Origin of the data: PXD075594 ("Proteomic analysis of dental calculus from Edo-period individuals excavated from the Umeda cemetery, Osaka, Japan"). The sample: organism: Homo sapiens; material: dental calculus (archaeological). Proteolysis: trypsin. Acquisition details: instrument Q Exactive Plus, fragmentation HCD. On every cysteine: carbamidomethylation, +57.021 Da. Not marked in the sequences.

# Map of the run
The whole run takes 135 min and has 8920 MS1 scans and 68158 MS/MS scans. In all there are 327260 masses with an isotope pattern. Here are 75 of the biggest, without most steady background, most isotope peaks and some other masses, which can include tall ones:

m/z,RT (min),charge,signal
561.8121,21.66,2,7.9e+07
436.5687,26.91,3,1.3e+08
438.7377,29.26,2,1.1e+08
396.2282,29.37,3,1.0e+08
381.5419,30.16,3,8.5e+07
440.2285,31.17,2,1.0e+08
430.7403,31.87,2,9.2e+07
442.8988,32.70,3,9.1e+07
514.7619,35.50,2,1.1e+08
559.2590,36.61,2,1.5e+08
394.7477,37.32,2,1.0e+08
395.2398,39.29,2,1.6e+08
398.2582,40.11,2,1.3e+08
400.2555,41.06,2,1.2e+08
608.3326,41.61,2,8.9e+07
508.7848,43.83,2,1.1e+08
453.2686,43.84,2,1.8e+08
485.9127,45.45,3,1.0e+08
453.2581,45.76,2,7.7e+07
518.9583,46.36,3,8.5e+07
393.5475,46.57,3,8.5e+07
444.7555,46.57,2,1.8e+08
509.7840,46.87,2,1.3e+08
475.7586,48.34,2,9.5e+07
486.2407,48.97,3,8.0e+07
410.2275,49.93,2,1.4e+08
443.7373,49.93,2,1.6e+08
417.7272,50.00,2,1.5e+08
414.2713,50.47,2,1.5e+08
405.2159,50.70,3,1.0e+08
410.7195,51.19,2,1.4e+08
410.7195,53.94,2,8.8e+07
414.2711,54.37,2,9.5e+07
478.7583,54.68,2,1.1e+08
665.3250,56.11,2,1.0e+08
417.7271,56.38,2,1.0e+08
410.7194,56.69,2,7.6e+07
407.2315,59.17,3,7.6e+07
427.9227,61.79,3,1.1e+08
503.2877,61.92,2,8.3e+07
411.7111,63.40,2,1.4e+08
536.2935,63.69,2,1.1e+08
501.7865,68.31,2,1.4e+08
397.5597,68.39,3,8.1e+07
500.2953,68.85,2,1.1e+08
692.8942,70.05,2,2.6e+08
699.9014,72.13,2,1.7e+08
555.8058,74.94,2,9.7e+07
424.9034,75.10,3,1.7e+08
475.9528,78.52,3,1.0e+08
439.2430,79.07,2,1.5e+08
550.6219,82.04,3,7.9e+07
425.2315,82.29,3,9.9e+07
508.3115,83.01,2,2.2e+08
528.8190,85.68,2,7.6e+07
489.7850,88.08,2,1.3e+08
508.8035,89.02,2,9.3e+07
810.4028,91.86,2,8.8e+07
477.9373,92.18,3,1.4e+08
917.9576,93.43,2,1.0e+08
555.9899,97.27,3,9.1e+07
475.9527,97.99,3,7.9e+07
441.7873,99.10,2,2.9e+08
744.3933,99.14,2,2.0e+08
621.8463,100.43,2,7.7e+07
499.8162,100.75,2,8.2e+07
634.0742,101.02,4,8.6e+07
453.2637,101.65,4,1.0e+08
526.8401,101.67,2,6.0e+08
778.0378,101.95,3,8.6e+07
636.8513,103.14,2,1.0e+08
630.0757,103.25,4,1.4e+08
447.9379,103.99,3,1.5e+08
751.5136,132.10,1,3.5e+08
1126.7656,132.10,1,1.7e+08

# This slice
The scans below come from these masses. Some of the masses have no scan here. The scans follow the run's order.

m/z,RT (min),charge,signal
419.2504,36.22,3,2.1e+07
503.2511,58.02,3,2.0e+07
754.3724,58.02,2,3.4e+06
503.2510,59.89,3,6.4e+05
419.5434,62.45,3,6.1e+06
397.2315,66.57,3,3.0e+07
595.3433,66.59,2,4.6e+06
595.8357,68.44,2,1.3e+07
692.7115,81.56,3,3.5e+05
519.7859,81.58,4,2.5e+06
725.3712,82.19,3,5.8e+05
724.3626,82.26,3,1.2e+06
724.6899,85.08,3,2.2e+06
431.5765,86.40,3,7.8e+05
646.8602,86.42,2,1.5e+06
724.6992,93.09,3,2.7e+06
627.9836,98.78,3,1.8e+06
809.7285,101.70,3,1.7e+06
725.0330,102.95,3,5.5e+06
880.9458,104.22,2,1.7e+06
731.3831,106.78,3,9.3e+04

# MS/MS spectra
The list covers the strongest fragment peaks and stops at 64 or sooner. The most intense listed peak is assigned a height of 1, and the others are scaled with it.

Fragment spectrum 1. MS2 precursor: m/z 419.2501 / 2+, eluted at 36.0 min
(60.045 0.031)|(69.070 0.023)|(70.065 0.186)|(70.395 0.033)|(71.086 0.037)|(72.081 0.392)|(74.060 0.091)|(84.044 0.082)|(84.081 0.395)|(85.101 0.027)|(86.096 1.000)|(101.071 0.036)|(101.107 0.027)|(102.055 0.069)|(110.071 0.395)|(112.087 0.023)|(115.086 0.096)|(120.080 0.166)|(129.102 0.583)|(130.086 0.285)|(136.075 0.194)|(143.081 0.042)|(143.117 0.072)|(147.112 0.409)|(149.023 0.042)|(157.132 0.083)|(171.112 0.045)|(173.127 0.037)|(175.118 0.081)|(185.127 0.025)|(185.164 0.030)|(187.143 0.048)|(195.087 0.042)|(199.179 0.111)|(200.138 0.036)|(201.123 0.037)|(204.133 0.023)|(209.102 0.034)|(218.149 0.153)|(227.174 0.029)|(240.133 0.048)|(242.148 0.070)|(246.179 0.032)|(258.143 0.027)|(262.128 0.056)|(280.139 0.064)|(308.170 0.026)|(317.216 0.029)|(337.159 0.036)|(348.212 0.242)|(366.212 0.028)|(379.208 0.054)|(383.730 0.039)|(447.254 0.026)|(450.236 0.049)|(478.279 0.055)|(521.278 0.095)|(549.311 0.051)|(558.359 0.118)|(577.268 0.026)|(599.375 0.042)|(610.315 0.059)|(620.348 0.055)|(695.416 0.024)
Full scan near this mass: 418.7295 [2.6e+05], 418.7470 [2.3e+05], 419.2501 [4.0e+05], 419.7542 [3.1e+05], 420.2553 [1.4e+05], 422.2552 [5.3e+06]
Assignments: 147.11 is y1 +K, 218.15 is y2 +A, 317.22 is y3 +V, 558.36 is y6 +GLA, 695.42 is y7 +H, 348.21 is y7++, 383.73 is y8++ +A, 143.08 is b2 +AA, 280.14 is b3 +H, 337.16 is b4 +G, 521.28 is b6 +LA, 620.35 is b7 +V, 129.10 is y1-H2O, 130.09 is y1-NH3, 200.14 is y2-H2O, 201.12 is y2-NH3, 262.13 is b3-H2O, 115.09 is a2, 143.12 is int. GL-CO, 157.13 is int. LA-CO, 171.11 is int. GL, 185.13 is int. LA, 195.09 is int. HG, 209.10 is int. AH, 242.15 is int. GLA, 308.17 is int. HGL, 379.21 is int. AHGL, 72.08 is imm V, 84.08 is imm K-NH3, 86.10 is imm L/I, 101.11 is imm K, 110.07 is imm H
Putative IDs:
1. AAHGLAVAK | 99%

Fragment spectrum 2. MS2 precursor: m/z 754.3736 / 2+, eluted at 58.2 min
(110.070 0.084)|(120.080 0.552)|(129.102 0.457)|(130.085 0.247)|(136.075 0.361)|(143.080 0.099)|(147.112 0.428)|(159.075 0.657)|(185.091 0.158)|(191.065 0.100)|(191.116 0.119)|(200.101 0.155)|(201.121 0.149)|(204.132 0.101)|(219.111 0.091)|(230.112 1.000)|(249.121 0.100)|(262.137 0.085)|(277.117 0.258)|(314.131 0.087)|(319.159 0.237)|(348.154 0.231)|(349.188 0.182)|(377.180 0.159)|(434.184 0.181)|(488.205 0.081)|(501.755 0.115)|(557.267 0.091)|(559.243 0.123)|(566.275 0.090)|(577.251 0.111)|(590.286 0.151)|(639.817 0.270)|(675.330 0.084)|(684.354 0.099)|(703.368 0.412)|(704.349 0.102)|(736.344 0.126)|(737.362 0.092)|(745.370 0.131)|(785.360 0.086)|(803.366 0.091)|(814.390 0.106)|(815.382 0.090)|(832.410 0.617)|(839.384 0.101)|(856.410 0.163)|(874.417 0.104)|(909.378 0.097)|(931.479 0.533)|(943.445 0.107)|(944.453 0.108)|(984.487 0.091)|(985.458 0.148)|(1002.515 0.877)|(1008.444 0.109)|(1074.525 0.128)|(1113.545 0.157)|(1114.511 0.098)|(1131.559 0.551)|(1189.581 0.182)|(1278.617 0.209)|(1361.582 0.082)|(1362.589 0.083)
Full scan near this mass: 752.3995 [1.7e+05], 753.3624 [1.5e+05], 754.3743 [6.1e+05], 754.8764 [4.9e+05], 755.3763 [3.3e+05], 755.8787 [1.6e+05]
Assignments: 147.11 is y1 +K, 262.14 is y2 +D, 319.16 is y3 +G, 434.18 is y4 +D, 590.29 is y5 +R, 703.37 is y6 +L, 832.41 is y7 +E, 931.48 is y8 +V, 1002.52 is y9 +A, 501.76 is y9++, 1131.56 is y10 +E, 566.28 is y10++, 1278.62 is y11 +F, 639.82 is y11++, 675.33 is y12++ +A, 159.08 is b2 +TG, 230.11 is b3 +A, 377.18 is b4 +F, 577.25 is b6 +EA, 1189.58 is b11, 129.10 is y1-H2O, 130.09 is y1-NH3, 814.39 is y7-H2O, 815.38 is y7-NH3, 1113.55 is y10-H2O, 488.21 is b5-H2O, 559.24 is b6-H2O, 349.19 is a4, 745.37 is prec-H2O++, 191.12 is int. AF-CO, 219.11 is int. AF, 249.12 is int. FE-CO, 277.12 is int. FE, 348.15 is int. AFE, 120.08 is imm F
Putative IDs:
1. TGAFEAVELRDGDK | 99%

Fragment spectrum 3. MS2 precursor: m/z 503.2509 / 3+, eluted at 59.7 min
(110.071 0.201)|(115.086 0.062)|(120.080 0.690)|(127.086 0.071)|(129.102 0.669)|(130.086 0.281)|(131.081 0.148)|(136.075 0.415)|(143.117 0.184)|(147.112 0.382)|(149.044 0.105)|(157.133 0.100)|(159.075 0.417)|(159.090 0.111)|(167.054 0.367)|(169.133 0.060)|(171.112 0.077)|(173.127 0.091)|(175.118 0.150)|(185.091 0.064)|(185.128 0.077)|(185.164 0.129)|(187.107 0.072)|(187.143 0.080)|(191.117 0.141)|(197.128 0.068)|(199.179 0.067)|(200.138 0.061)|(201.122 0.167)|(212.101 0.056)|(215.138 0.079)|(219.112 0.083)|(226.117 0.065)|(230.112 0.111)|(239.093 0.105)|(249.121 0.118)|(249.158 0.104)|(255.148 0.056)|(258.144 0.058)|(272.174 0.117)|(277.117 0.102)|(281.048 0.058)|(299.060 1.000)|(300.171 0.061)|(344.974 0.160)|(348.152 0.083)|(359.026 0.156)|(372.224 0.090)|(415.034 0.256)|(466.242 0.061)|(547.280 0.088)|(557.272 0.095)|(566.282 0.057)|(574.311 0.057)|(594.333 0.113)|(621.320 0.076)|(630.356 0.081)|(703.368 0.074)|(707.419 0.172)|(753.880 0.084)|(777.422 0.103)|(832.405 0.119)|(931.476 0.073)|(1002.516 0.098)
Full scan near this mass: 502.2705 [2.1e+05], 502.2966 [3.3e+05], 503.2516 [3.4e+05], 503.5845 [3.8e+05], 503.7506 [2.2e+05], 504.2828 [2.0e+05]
Same neutral mass as scan 2, at another charge. Recurring here: scan 2's b2, b3, y1, y6, y7, y8, y9 and y10++.
Assignments: 147.11 is y1 +K, 703.37 is y6, 832.41 is y7 +E, 931.48 is y8 +V, 466.24 is y8++, 1002.52 is y9 +A, 566.28 is y10++ +E, 159.08 is b2 +TG, 230.11 is b3 +A, 129.10 is y1-H2O, 130.09 is y1-NH3, 557.27 is y10-H2O++, 212.10 is b3-H2O, 131.08 is a2, 348.15 is int. AFE, 120.08 is imm F
Putative IDs:
1. TGAFEAVELRDGDK | 99%

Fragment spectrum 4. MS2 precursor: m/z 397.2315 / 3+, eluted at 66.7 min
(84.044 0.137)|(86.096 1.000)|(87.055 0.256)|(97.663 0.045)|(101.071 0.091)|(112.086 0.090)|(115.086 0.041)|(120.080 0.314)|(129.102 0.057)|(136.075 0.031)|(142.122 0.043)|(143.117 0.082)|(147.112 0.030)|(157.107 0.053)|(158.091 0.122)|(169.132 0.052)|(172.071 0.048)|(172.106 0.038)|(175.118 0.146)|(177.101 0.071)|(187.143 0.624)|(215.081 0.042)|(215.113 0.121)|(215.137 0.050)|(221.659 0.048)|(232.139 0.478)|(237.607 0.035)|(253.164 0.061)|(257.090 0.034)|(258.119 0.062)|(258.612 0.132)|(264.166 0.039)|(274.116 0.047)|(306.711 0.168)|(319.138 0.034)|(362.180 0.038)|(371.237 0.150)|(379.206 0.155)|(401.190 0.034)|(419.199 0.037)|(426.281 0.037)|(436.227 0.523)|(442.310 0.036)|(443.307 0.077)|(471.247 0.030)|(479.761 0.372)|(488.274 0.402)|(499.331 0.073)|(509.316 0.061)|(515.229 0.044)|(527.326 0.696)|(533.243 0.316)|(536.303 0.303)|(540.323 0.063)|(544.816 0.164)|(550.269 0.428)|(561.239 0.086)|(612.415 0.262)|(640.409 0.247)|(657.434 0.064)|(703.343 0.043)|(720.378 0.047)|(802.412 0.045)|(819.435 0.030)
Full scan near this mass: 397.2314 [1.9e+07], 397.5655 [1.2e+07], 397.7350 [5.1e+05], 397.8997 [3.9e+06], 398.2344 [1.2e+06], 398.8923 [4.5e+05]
Assignments: 175.12 is y1 +R, 232.14 is y2 +G, 379.21 is y3 +F, 436.23 is y4 +G, 550.27 is y5 +N, 720.38 is y7 +GI, 819.44 is y8 +V, 488.27 is y9++ +R, 544.82 is y10++ +I, 215.14 is b2 +TI, 371.24 is b3 +R, 527.33 is b5 +VG, 264.17 is b5++, 640.41 is b6 +I, 157.11 is y1-H2O, 158.09 is y1-NH3, 215.11 is y2-NH3, 362.18 is y3-NH3, 419.20 is y4-NH3, 533.24 is y5-NH3, 703.34 is y7-NH3, 802.41 is y8-NH3, 479.76 is y9-NH3++, 536.30 is y10-NH3++, 509.32 is b5-H2O, 187.14 is a2, 499.33 is a5, 612.42 is a6, 172.07 is int. NG, 319.14 is int. NGF, 426.28 is int. IRVG, 86.10 is imm L/I, 87.06 is imm N, 112.09 is imm R-NH3, 120.08 is imm F
Putative IDs:
1. TIRVGINGFGR | 99%

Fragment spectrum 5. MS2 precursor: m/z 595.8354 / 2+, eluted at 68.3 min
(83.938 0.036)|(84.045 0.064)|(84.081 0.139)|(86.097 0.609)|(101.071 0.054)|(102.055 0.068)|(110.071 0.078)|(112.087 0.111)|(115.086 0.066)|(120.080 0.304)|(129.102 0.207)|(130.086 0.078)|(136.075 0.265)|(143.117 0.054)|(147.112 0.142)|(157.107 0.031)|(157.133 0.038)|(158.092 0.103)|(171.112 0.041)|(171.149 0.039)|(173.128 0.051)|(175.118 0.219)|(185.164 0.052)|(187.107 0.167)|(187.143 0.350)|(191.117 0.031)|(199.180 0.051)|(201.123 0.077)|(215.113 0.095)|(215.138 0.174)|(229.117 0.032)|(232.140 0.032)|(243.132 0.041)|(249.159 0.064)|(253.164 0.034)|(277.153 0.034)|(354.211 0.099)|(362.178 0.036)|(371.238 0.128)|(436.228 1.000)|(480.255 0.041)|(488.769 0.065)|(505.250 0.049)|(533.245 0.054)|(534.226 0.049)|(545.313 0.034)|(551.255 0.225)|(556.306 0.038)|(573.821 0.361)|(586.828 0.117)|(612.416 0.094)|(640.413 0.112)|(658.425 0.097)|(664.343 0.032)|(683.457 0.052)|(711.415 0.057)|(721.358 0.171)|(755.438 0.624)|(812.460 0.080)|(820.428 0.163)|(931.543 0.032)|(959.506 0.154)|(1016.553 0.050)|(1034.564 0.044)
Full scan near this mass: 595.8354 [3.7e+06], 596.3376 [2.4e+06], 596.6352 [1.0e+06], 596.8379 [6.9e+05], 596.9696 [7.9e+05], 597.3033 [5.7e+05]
Against scan 4, the neutral mass is about 0.98 Da heavier. Shared peaks include that scan's b2, b3, b6, y1, y2 and y4. Moved by the same mass, divided by the ion's charge: that scan's y5 to 551.26, y7 to 721.36, y8 to 820.43, y9++ to 488.77, y10++ to 545.31.
Assignments: 175.12 is y1 +R, 232.14 is y2 +G, 436.23 is y4 +GF, 551.26 is y5 +N(+0.98), 664.34 is y6 +I, 721.36 is y7 +G, 820.43 is y8 +V, 488.77 is y9++ +R, 545.31 is y10++ +I, 215.14 is b2 +TI, 371.24 is b3 +R, 640.41 is b6 +VGI, 755.44 is b7 +N(+0.98), 812.46 is b8 +G, 1016.55 is b10 +FG, 157.11 is y1-H2O, 158.09 is y1-NH3, 215.11 is y2-NH3, 362.18 is y3-NH3, 534.23 is y5-NH3, 959.51 is y9-NH3, 480.26 is y9-NH3++, 354.21 is b3-NH3, 187.14 is a2, 612.42 is a6, 586.83 is prec-H2O++, 143.12 is int. GI-CO, 171.11 is int. GI, 201.12 is int. IN(+0.98)-CO, 229.12 is int. IN(+0.98), 86.10 is imm L/I, 112.09 is imm R-NH3, 120.08 is imm F
Putative IDs:
1. TIRVGIN(+0.98)GFGR | 99%

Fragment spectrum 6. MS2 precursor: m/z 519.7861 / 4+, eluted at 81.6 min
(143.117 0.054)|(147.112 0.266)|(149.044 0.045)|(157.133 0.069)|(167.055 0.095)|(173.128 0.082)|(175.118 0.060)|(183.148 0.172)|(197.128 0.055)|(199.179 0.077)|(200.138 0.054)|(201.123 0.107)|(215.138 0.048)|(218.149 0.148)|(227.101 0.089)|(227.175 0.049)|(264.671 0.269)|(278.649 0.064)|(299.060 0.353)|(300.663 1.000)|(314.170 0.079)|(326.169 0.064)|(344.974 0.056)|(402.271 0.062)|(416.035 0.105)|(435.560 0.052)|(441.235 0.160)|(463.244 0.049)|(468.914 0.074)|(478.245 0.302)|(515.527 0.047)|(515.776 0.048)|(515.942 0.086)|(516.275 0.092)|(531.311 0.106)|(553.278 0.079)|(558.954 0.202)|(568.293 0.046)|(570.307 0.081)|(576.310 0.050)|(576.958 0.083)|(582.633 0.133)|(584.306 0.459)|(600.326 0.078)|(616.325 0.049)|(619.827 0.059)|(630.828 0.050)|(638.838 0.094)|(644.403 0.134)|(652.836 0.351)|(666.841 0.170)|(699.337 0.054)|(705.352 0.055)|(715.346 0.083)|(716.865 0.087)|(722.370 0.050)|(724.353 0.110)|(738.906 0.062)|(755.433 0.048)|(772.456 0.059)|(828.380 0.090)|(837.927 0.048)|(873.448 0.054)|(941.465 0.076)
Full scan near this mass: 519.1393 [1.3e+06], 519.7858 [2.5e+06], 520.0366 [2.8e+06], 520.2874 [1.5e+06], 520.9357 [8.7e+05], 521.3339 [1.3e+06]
Assignments: 147.11 is y1 +K, 218.15 is y2 +A, 402.27 is y4 +AL, 531.31 is y5 +E, 772.46 is y7 +QL, 738.91 is y13++, 300.66 is b5++, 463.24 is b8++ +PEV, 584.31 is b10++ +LE, 652.84 is b11++ +H, 435.56 is b11+++, 716.87 is b12++ +Q, 478.25 is b12+++, 515.94 is b13+++ +L, 837.93 is b14++ +E, 558.95 is b14+++, 873.45 is b15++ +A, 582.63 is b15+++, 200.14 is y2-H2O, 201.12 is y2-NH3, 755.43 is y7-NH3, 515.53 is prec-NH3++++, 227.10 is int. PE, 314.17 is int. LEA, 326.17 is int. PEV, 568.29 is int. PEVLE, 705.35 is int. PEVLEH, 515.78 is prec-NH3++++ iso1, 516.28 is b13+++ iso1
Putative IDs:
1. TARRDPEVLEHQLEALAK | 99%

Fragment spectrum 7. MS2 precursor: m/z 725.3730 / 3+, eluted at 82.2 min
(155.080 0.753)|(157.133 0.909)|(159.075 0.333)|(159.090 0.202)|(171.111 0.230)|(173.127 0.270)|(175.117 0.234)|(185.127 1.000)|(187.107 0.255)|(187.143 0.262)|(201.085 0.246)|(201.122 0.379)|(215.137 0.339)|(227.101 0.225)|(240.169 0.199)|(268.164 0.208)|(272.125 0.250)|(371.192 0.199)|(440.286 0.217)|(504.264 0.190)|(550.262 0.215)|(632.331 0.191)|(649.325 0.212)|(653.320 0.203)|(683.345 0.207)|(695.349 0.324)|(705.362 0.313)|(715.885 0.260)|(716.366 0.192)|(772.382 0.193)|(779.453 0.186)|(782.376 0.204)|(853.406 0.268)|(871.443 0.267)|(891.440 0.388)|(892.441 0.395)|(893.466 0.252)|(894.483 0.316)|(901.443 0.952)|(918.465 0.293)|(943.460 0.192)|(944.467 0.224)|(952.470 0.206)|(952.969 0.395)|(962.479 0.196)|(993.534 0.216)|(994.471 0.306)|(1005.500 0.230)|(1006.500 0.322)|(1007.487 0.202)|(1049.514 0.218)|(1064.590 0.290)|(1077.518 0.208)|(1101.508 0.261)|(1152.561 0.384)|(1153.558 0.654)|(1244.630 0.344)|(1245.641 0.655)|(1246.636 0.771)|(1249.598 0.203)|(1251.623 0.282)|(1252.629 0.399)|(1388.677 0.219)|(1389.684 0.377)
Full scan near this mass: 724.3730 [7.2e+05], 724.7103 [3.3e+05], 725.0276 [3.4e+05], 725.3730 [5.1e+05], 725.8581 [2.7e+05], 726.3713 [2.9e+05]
Assignments: 632.33 is y5, 918.47 is y8 +NAT, 1005.50 is y9 +S, 1152.56 is y10 +F, 1251.62 is y11 +V, 1388.68 is y12 +H, 185.13 is b2 +LA, 371.19 is b4 +AD, 201.12 is y2-H2O, 716.37 is y6-NH3, 901.44 is y8-NH3, 892.44 is y16-NH3++, 157.13 is a2, 550.26 is int. PESVH, 649.33 is int. PESVHV, 1006.50 is y9 iso1, 1153.56 is y10 iso1, 1252.63 is y11 iso1, 1389.68 is y12 iso1
Putative IDs:
1. LAADPESVHVFSNATQERIS as its M+3 isotope | 90%

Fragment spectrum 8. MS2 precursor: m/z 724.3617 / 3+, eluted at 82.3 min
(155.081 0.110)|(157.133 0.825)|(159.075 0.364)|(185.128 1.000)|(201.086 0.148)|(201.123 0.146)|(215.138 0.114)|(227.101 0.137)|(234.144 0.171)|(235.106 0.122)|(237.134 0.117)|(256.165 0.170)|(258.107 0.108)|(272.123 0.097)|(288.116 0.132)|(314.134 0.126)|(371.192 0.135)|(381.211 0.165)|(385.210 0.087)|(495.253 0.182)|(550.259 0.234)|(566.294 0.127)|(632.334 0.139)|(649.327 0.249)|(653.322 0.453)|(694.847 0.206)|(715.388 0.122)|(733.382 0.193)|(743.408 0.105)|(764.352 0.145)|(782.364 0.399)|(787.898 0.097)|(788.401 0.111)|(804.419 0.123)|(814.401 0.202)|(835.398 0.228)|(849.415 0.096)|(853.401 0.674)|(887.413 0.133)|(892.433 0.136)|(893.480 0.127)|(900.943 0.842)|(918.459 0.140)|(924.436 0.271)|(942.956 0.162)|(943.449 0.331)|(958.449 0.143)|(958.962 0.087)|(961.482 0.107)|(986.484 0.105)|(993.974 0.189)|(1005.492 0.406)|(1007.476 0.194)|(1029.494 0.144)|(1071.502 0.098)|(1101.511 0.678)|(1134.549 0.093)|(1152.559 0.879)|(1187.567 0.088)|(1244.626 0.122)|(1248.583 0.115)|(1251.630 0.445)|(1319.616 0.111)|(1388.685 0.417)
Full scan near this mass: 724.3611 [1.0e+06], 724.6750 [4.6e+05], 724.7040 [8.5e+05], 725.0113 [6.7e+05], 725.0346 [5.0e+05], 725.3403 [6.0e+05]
Assignments: 632.33 is y5, 733.38 is y6 +T, 804.42 is y7 +A, 918.46 is y8 +N, 1005.49 is y9 +S, 1152.56 is y10 +F, 1251.63 is y11 +V, 1388.69 is y12 +H, 694.85 is y12++, 787.90 is y14++ +SV, 900.94 is y16++ +PE, 958.45 is y17++ +D, 993.97 is y18++ +A, 1029.49 is y19++ +A, 185.13 is b2 +LA, 256.17 is b3 +A, 371.19 is b4 +D, 201.12 is y2-H2O, 1134.55 is y10-H2O, 892.43 is y16-NH3++, 157.13 is a2, 227.10 is int. PE, 235.11 is int. FS, 237.13 is int. VH, 258.11 is int. QE, 314.13 is int. PES, 550.26 is int. PESVH, 649.33 is int. PESVHV, 788.40 is y14++ iso1
Putative IDs:
1. LAADPESVHVFSNATQERIS | 99%

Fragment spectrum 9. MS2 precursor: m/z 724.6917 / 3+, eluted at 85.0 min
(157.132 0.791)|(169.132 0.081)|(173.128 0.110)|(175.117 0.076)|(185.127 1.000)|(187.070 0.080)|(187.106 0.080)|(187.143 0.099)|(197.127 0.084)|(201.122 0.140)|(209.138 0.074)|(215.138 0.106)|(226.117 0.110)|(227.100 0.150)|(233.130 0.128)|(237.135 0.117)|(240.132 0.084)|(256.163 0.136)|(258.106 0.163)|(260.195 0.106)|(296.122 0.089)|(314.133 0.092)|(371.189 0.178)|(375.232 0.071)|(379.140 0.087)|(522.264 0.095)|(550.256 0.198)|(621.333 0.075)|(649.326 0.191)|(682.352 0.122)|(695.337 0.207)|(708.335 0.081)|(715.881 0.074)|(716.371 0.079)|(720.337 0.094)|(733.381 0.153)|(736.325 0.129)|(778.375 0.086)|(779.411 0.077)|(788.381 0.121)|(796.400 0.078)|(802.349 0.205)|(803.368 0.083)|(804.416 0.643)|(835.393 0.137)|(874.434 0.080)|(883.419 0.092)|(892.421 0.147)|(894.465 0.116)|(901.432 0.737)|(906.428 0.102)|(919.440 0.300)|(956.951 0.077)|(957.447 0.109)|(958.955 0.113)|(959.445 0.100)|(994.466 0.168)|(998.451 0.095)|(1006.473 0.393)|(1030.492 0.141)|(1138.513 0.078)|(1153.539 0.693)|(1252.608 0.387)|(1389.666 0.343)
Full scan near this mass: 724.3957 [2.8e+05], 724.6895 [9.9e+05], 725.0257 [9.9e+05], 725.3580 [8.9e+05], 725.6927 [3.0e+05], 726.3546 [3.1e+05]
Compared with scan 8, the neutral mass is about 0.99 Da heavier. Shared peaks include that scan's b2, b3, b4, y6 and y7. Moved by the same mass: scan 8's y8 to 919.44, y9 to 1006.47, y10 to 1153.54, y11 to 1252.61, y12 to 1389.67.
Assignments: 375.23 is y3 +RIS, 733.38 is y6 +TQE, 804.42 is y7 +A, 919.44 is y8 +N(+0.98), 1006.47 is y9 +S, 1153.54 is y10 +F, 1252.61 is y11 +V, 1389.67 is y12 +H, 695.34 is y12++, 788.38 is y14++ +SV, 901.43 is y16++ +PE, 994.47 is y18++ +AD, 185.13 is b2 +LA, 256.16 is b3 +A, 371.19 is b4 +D, 720.34 is b14++, 201.12 is y2-H2O, 892.42 is y16-H2O++, 157.13 is a2, 187.07 is int. AD, 187.11 is int. SV, 209.14 is int. VH-CO, 227.10 is int. PE, 237.14 is int. VH, 258.11 is int. QE, 296.12 is int. PES-H2O, 314.13 is int. PES, 550.26 is int. PESVH, 649.33 is int. PESVHV
Putative IDs:
1. LAADPESVHVFSN(+0.98)ATQERIS | 99%

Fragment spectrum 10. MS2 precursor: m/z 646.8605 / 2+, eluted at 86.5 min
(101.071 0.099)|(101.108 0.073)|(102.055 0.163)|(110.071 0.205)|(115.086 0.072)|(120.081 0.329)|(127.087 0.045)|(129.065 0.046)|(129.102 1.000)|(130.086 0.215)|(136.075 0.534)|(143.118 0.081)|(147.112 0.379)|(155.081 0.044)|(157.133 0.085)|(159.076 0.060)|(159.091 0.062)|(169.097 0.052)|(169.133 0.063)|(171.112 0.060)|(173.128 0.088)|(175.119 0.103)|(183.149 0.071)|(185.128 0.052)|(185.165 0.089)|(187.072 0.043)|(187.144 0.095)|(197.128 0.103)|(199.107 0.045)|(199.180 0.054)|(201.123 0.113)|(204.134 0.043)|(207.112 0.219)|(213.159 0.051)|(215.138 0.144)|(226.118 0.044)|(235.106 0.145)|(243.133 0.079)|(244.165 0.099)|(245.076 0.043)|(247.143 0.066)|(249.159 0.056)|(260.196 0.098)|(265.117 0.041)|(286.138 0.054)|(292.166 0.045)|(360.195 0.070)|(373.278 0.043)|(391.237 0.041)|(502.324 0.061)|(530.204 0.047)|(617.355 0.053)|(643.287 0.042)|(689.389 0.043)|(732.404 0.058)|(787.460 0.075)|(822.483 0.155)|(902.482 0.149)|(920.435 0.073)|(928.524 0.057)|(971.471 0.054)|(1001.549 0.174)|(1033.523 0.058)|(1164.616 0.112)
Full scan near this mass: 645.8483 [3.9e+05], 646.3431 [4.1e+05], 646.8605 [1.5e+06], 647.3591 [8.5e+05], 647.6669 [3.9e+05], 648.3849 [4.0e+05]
Assignments: 147.11 is y1 +K, 260.20 is y2 +L, 373.28 is y3 +L, 502.32 is y4 +E, 617.36 is y5 +D, 787.46 is y7 +AV, 902.48 is y8 +D, 1001.55 is y9 +V, 1164.62 is y10 +Y, 292.17 is b2 +KY, 391.24 is b3 +V, 920.44 is b8, 1033.52 is b9 +L, 129.10 is y1-H2O, 130.09 is y1-NH3, 101.11 is a1, 286.14 is int. VDA, 102.06 is imm E, 136.08 is imm Y
Putative IDs:
1. KYVDAVDELLK | 99%

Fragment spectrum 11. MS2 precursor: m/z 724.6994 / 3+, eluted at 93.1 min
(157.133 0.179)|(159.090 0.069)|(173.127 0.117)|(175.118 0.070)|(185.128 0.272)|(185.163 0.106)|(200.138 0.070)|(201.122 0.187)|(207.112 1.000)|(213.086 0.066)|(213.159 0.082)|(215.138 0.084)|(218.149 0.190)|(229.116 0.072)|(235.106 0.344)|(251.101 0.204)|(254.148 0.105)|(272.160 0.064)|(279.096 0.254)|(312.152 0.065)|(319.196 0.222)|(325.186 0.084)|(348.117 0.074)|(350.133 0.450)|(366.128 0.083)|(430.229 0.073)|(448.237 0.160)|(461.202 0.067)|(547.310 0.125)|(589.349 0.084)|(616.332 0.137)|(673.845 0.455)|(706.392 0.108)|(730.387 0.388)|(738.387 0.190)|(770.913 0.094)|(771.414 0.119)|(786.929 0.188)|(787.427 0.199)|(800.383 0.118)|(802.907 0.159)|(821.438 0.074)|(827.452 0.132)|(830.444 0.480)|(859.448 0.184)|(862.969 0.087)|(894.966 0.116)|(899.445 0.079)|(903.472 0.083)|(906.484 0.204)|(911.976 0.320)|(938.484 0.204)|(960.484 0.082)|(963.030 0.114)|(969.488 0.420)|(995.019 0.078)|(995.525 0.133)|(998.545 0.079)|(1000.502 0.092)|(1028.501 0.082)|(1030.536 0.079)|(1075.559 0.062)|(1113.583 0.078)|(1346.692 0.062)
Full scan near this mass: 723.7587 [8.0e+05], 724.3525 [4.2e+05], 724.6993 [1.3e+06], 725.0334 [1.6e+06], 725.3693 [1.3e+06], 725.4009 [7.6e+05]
Assignments: 218.15 is y2 +AK, 319.20 is y3 +T, 448.24 is y4 +E, 547.31 is y5 +V, 1075.56 is y10, 616.33 is y11++ +R, 1346.69 is y12 +D, 673.85 is y12++, 730.39 is y13++ +I, 786.93 is y14++ +L, 830.44 is y15++ +S, 911.98 is y16++ +Y, 969.49 is y17++ +D, 235.11 is b2 +AY, 350.13 is b3 +D, 200.14 is y2-H2O, 201.12 is y2-NH3, 430.23 is y4-H2O, 771.41 is y7-H2O, 821.44 is y15-H2O++, 960.48 is y17-H2O++, 207.11 is a2, 185.16 is int. IV-CO, 213.16 is int. IV, 229.12 is int. ID, 251.10 is int. YS, 279.10 is int. YD, 348.12 is int. DYS-H2O, 366.13 is int. DYS, 787.43 is y14++ iso1
Putative IDs:
1. AYDYSLIDRSAQEIVETAK | 99%

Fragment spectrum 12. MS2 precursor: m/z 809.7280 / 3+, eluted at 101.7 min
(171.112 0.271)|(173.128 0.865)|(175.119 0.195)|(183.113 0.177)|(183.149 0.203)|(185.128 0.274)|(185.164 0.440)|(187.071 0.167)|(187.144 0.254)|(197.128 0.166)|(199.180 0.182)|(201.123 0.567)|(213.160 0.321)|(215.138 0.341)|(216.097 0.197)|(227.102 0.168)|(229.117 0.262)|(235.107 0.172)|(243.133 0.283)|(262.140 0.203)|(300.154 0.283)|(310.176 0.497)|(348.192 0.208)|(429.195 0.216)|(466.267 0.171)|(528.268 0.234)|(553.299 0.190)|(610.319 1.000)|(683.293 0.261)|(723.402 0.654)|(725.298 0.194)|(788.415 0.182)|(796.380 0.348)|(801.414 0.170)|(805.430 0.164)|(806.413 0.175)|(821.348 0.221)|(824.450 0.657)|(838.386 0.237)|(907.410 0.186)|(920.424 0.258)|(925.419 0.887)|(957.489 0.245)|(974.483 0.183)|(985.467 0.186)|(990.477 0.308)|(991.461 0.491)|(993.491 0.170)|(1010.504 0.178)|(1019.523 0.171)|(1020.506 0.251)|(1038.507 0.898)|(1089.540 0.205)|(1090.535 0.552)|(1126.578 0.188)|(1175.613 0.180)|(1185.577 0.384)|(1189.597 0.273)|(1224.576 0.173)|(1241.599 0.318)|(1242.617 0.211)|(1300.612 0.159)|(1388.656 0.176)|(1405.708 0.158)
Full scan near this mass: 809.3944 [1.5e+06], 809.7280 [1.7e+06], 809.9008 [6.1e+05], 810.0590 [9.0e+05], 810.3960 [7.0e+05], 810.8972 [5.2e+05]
Assignments: none
Putative IDs: unidentified

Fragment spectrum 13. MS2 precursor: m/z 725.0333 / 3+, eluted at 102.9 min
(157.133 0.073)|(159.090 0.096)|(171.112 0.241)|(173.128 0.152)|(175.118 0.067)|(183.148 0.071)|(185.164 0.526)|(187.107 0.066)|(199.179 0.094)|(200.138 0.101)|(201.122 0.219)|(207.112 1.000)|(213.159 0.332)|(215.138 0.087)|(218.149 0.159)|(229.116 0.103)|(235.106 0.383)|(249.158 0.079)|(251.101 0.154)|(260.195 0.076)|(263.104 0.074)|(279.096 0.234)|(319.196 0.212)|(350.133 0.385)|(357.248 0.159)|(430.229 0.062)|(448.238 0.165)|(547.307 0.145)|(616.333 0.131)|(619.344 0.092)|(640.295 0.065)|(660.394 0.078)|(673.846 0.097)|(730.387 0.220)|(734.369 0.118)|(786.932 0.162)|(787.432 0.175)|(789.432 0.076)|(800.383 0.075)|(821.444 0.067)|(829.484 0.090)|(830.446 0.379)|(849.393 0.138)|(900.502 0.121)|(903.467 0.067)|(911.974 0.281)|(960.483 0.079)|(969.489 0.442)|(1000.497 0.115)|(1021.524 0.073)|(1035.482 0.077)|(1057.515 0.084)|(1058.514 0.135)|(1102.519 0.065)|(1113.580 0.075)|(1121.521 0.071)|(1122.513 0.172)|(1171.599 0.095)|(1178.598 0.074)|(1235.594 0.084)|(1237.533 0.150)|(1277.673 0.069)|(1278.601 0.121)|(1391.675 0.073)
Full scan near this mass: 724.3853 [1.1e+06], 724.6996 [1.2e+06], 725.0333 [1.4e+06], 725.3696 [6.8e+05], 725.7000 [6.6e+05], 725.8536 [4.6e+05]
Assignments: 218.15 is y2 +AK, 319.20 is y3 +T, 448.24 is y4 +E, 547.31 is y5 +V, 660.39 is y6 +I, 789.43 is y7 +E, 616.33 is y11++, 673.85 is y12++ +D, 730.39 is y13++ +I, 786.93 is y14++ +L, 830.45 is y15++ +S, 911.97 is y16++ +Y, 969.49 is y17++ +D, 235.11 is b2 +AY, 350.13 is b3 +D, 200.14 is y2-H2O, 201.12 is y2-NH3, 430.23 is y4-H2O, 821.44 is y15-H2O++, 903.47 is y16-NH3++, 960.48 is y17-H2O++, 207.11 is a2, 185.16 is int. IV-CO, 213.16 is int. IV, 229.12 is int. ID, 251.10 is int. YS, 279.10 is int. YD, 787.43 is y14++ iso1
Putative IDs:
1. AYDYSLIDRSAQEIVETAK as its M+1 isotope | 99%

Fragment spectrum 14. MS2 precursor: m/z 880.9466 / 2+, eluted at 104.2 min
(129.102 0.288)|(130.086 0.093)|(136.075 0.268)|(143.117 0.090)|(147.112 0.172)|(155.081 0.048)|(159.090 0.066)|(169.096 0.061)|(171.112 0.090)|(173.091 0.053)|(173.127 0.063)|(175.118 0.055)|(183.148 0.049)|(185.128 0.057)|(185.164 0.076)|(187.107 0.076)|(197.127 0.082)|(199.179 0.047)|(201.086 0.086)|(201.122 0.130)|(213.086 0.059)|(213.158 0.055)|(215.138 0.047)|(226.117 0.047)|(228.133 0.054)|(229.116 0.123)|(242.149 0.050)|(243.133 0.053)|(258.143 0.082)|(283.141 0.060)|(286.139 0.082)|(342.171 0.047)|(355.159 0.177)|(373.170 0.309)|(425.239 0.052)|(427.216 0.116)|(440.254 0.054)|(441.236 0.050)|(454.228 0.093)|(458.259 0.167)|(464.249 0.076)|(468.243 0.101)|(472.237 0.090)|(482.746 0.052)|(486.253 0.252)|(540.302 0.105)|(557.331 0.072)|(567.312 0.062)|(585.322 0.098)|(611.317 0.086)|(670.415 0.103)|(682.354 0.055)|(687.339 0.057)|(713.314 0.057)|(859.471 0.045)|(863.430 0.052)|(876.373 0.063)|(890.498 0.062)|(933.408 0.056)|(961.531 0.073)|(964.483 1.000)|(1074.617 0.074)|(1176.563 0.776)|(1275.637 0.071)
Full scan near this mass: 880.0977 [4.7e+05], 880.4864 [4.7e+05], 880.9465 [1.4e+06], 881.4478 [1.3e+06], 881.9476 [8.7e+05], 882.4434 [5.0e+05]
Assignments: 147.11 is y1 +K, 464.25 is y4 +YGP, 611.32 is y5 +F, 682.35 is y6 +A, 964.48 is y10, 482.75 is y10++, 1176.56 is y12 +PD, 1275.64 is y13 +V, 258.14 is b3 +SGL, 373.17 is b4 +D, 486.25 is b5 +L, 585.32 is b6 +V, 129.10 is y1-H2O, 130.09 is y1-NH3, 355.16 is b4-H2O, 468.24 is b5-H2O, 567.31 is b6-H2O, 458.26 is a5, 143.12 is int. GL-CO, 155.08 is int. PG, 171.11 is int. GL, 185.16 is int. LV-CO, 197.13 is int. VP, 201.12 is int. LD-CO, 213.09 is int. PD, 213.16 is int. LV, 229.12 is int. LD, 283.14 is int. PGGA, 286.14 is int. GLD, 425.24 is int. DLVP, 136.08 is imm Y
Putative IDs:
1. SGLDLVPDPGGAAFYGPK | 99%

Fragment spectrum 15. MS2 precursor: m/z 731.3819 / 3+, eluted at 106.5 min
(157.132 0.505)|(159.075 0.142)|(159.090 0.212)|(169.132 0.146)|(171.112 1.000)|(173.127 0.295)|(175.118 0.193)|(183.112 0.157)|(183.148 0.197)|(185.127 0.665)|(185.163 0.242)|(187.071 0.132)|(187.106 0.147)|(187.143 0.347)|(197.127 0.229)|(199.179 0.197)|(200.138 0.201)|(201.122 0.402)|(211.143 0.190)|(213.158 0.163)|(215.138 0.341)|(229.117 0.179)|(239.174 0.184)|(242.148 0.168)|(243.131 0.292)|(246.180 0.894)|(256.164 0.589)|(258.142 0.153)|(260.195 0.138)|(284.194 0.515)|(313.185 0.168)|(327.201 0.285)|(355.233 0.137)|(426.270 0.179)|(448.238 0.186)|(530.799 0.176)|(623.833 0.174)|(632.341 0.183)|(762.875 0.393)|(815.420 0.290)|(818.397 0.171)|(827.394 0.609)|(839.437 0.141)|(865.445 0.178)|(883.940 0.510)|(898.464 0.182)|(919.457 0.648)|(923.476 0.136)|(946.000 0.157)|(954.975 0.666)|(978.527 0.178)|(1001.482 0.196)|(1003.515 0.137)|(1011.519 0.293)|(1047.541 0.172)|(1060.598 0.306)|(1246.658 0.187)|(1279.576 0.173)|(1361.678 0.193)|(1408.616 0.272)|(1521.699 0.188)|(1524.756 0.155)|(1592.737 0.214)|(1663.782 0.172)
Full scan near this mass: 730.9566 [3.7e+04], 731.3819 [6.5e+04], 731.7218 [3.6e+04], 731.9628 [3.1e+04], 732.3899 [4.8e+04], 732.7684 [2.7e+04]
Assignments: 246.18 is y2 +VK, 448.24 is y4 +SD, 1060.60 is y9, 530.80 is y9++, 1246.66 is y11 +AD, 623.83 is y11++, 1361.68 is y12 +D, 1524.76 is y13 +Y, 762.88 is y13++, 827.39 is y14++ +E, 883.94 is y15++ +I, 919.46 is y16++ +A, 954.98 is y17++ +A, 1011.52 is y18++ +L, 171.11 is b2 +VA, 284.19 is b3 +L, 355.23 is b4 +A, 426.27 is b5 +A, 818.40 is y14-H2O++, 157.13 is int. AL-CO, 159.08 is int. DA-CO, 173.13 is int. LS-CO, 183.11 is int. LS-H2O, 185.13 is int. AL, 187.07 is int. DA, 201.12 is int. LS, 215.14 is int. IE-CO, 243.13 is int. IE, 256.16 is int. ALA, 327.20 is int. ALAA
Putative IDs:
1. VALAAIEYDADTRELLSDVK | 90%

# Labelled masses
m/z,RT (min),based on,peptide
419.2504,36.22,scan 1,AAHGLAVAK
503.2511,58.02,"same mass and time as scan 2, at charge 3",TGAFEAVELRDGDK
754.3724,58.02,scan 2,TGAFEAVELRDGDK
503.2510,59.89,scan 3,TGAFEAVELRDGDK
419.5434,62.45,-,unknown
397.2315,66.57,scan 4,TIRVGINGFGR
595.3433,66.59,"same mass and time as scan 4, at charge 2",TIRVGINGFGR
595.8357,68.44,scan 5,TIRVGIN(+0.98)GFGR
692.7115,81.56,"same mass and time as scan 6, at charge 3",TARRDPEVLEHQLEALAK
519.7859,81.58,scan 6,TARRDPEVLEHQLEALAK
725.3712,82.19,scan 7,LAADPESVHVFSNATQERIS as its M+3 isotope
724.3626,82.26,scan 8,LAADPESVHVFSNATQERIS
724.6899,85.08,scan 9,LAADPESVHVFSN(+0.98)ATQERIS
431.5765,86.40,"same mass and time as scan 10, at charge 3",KYVDAVDELLK
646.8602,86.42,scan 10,KYVDAVDELLK
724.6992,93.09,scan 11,AYDYSLIDRSAQEIVETAK
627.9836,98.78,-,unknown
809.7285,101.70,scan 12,unknown
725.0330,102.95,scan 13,AYDYSLIDRSAQEIVETAK as its M+1 isotope
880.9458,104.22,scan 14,SGLDLVPDPGGAAFYGPK
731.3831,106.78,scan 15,VALAAIEYDADTRELLSDVK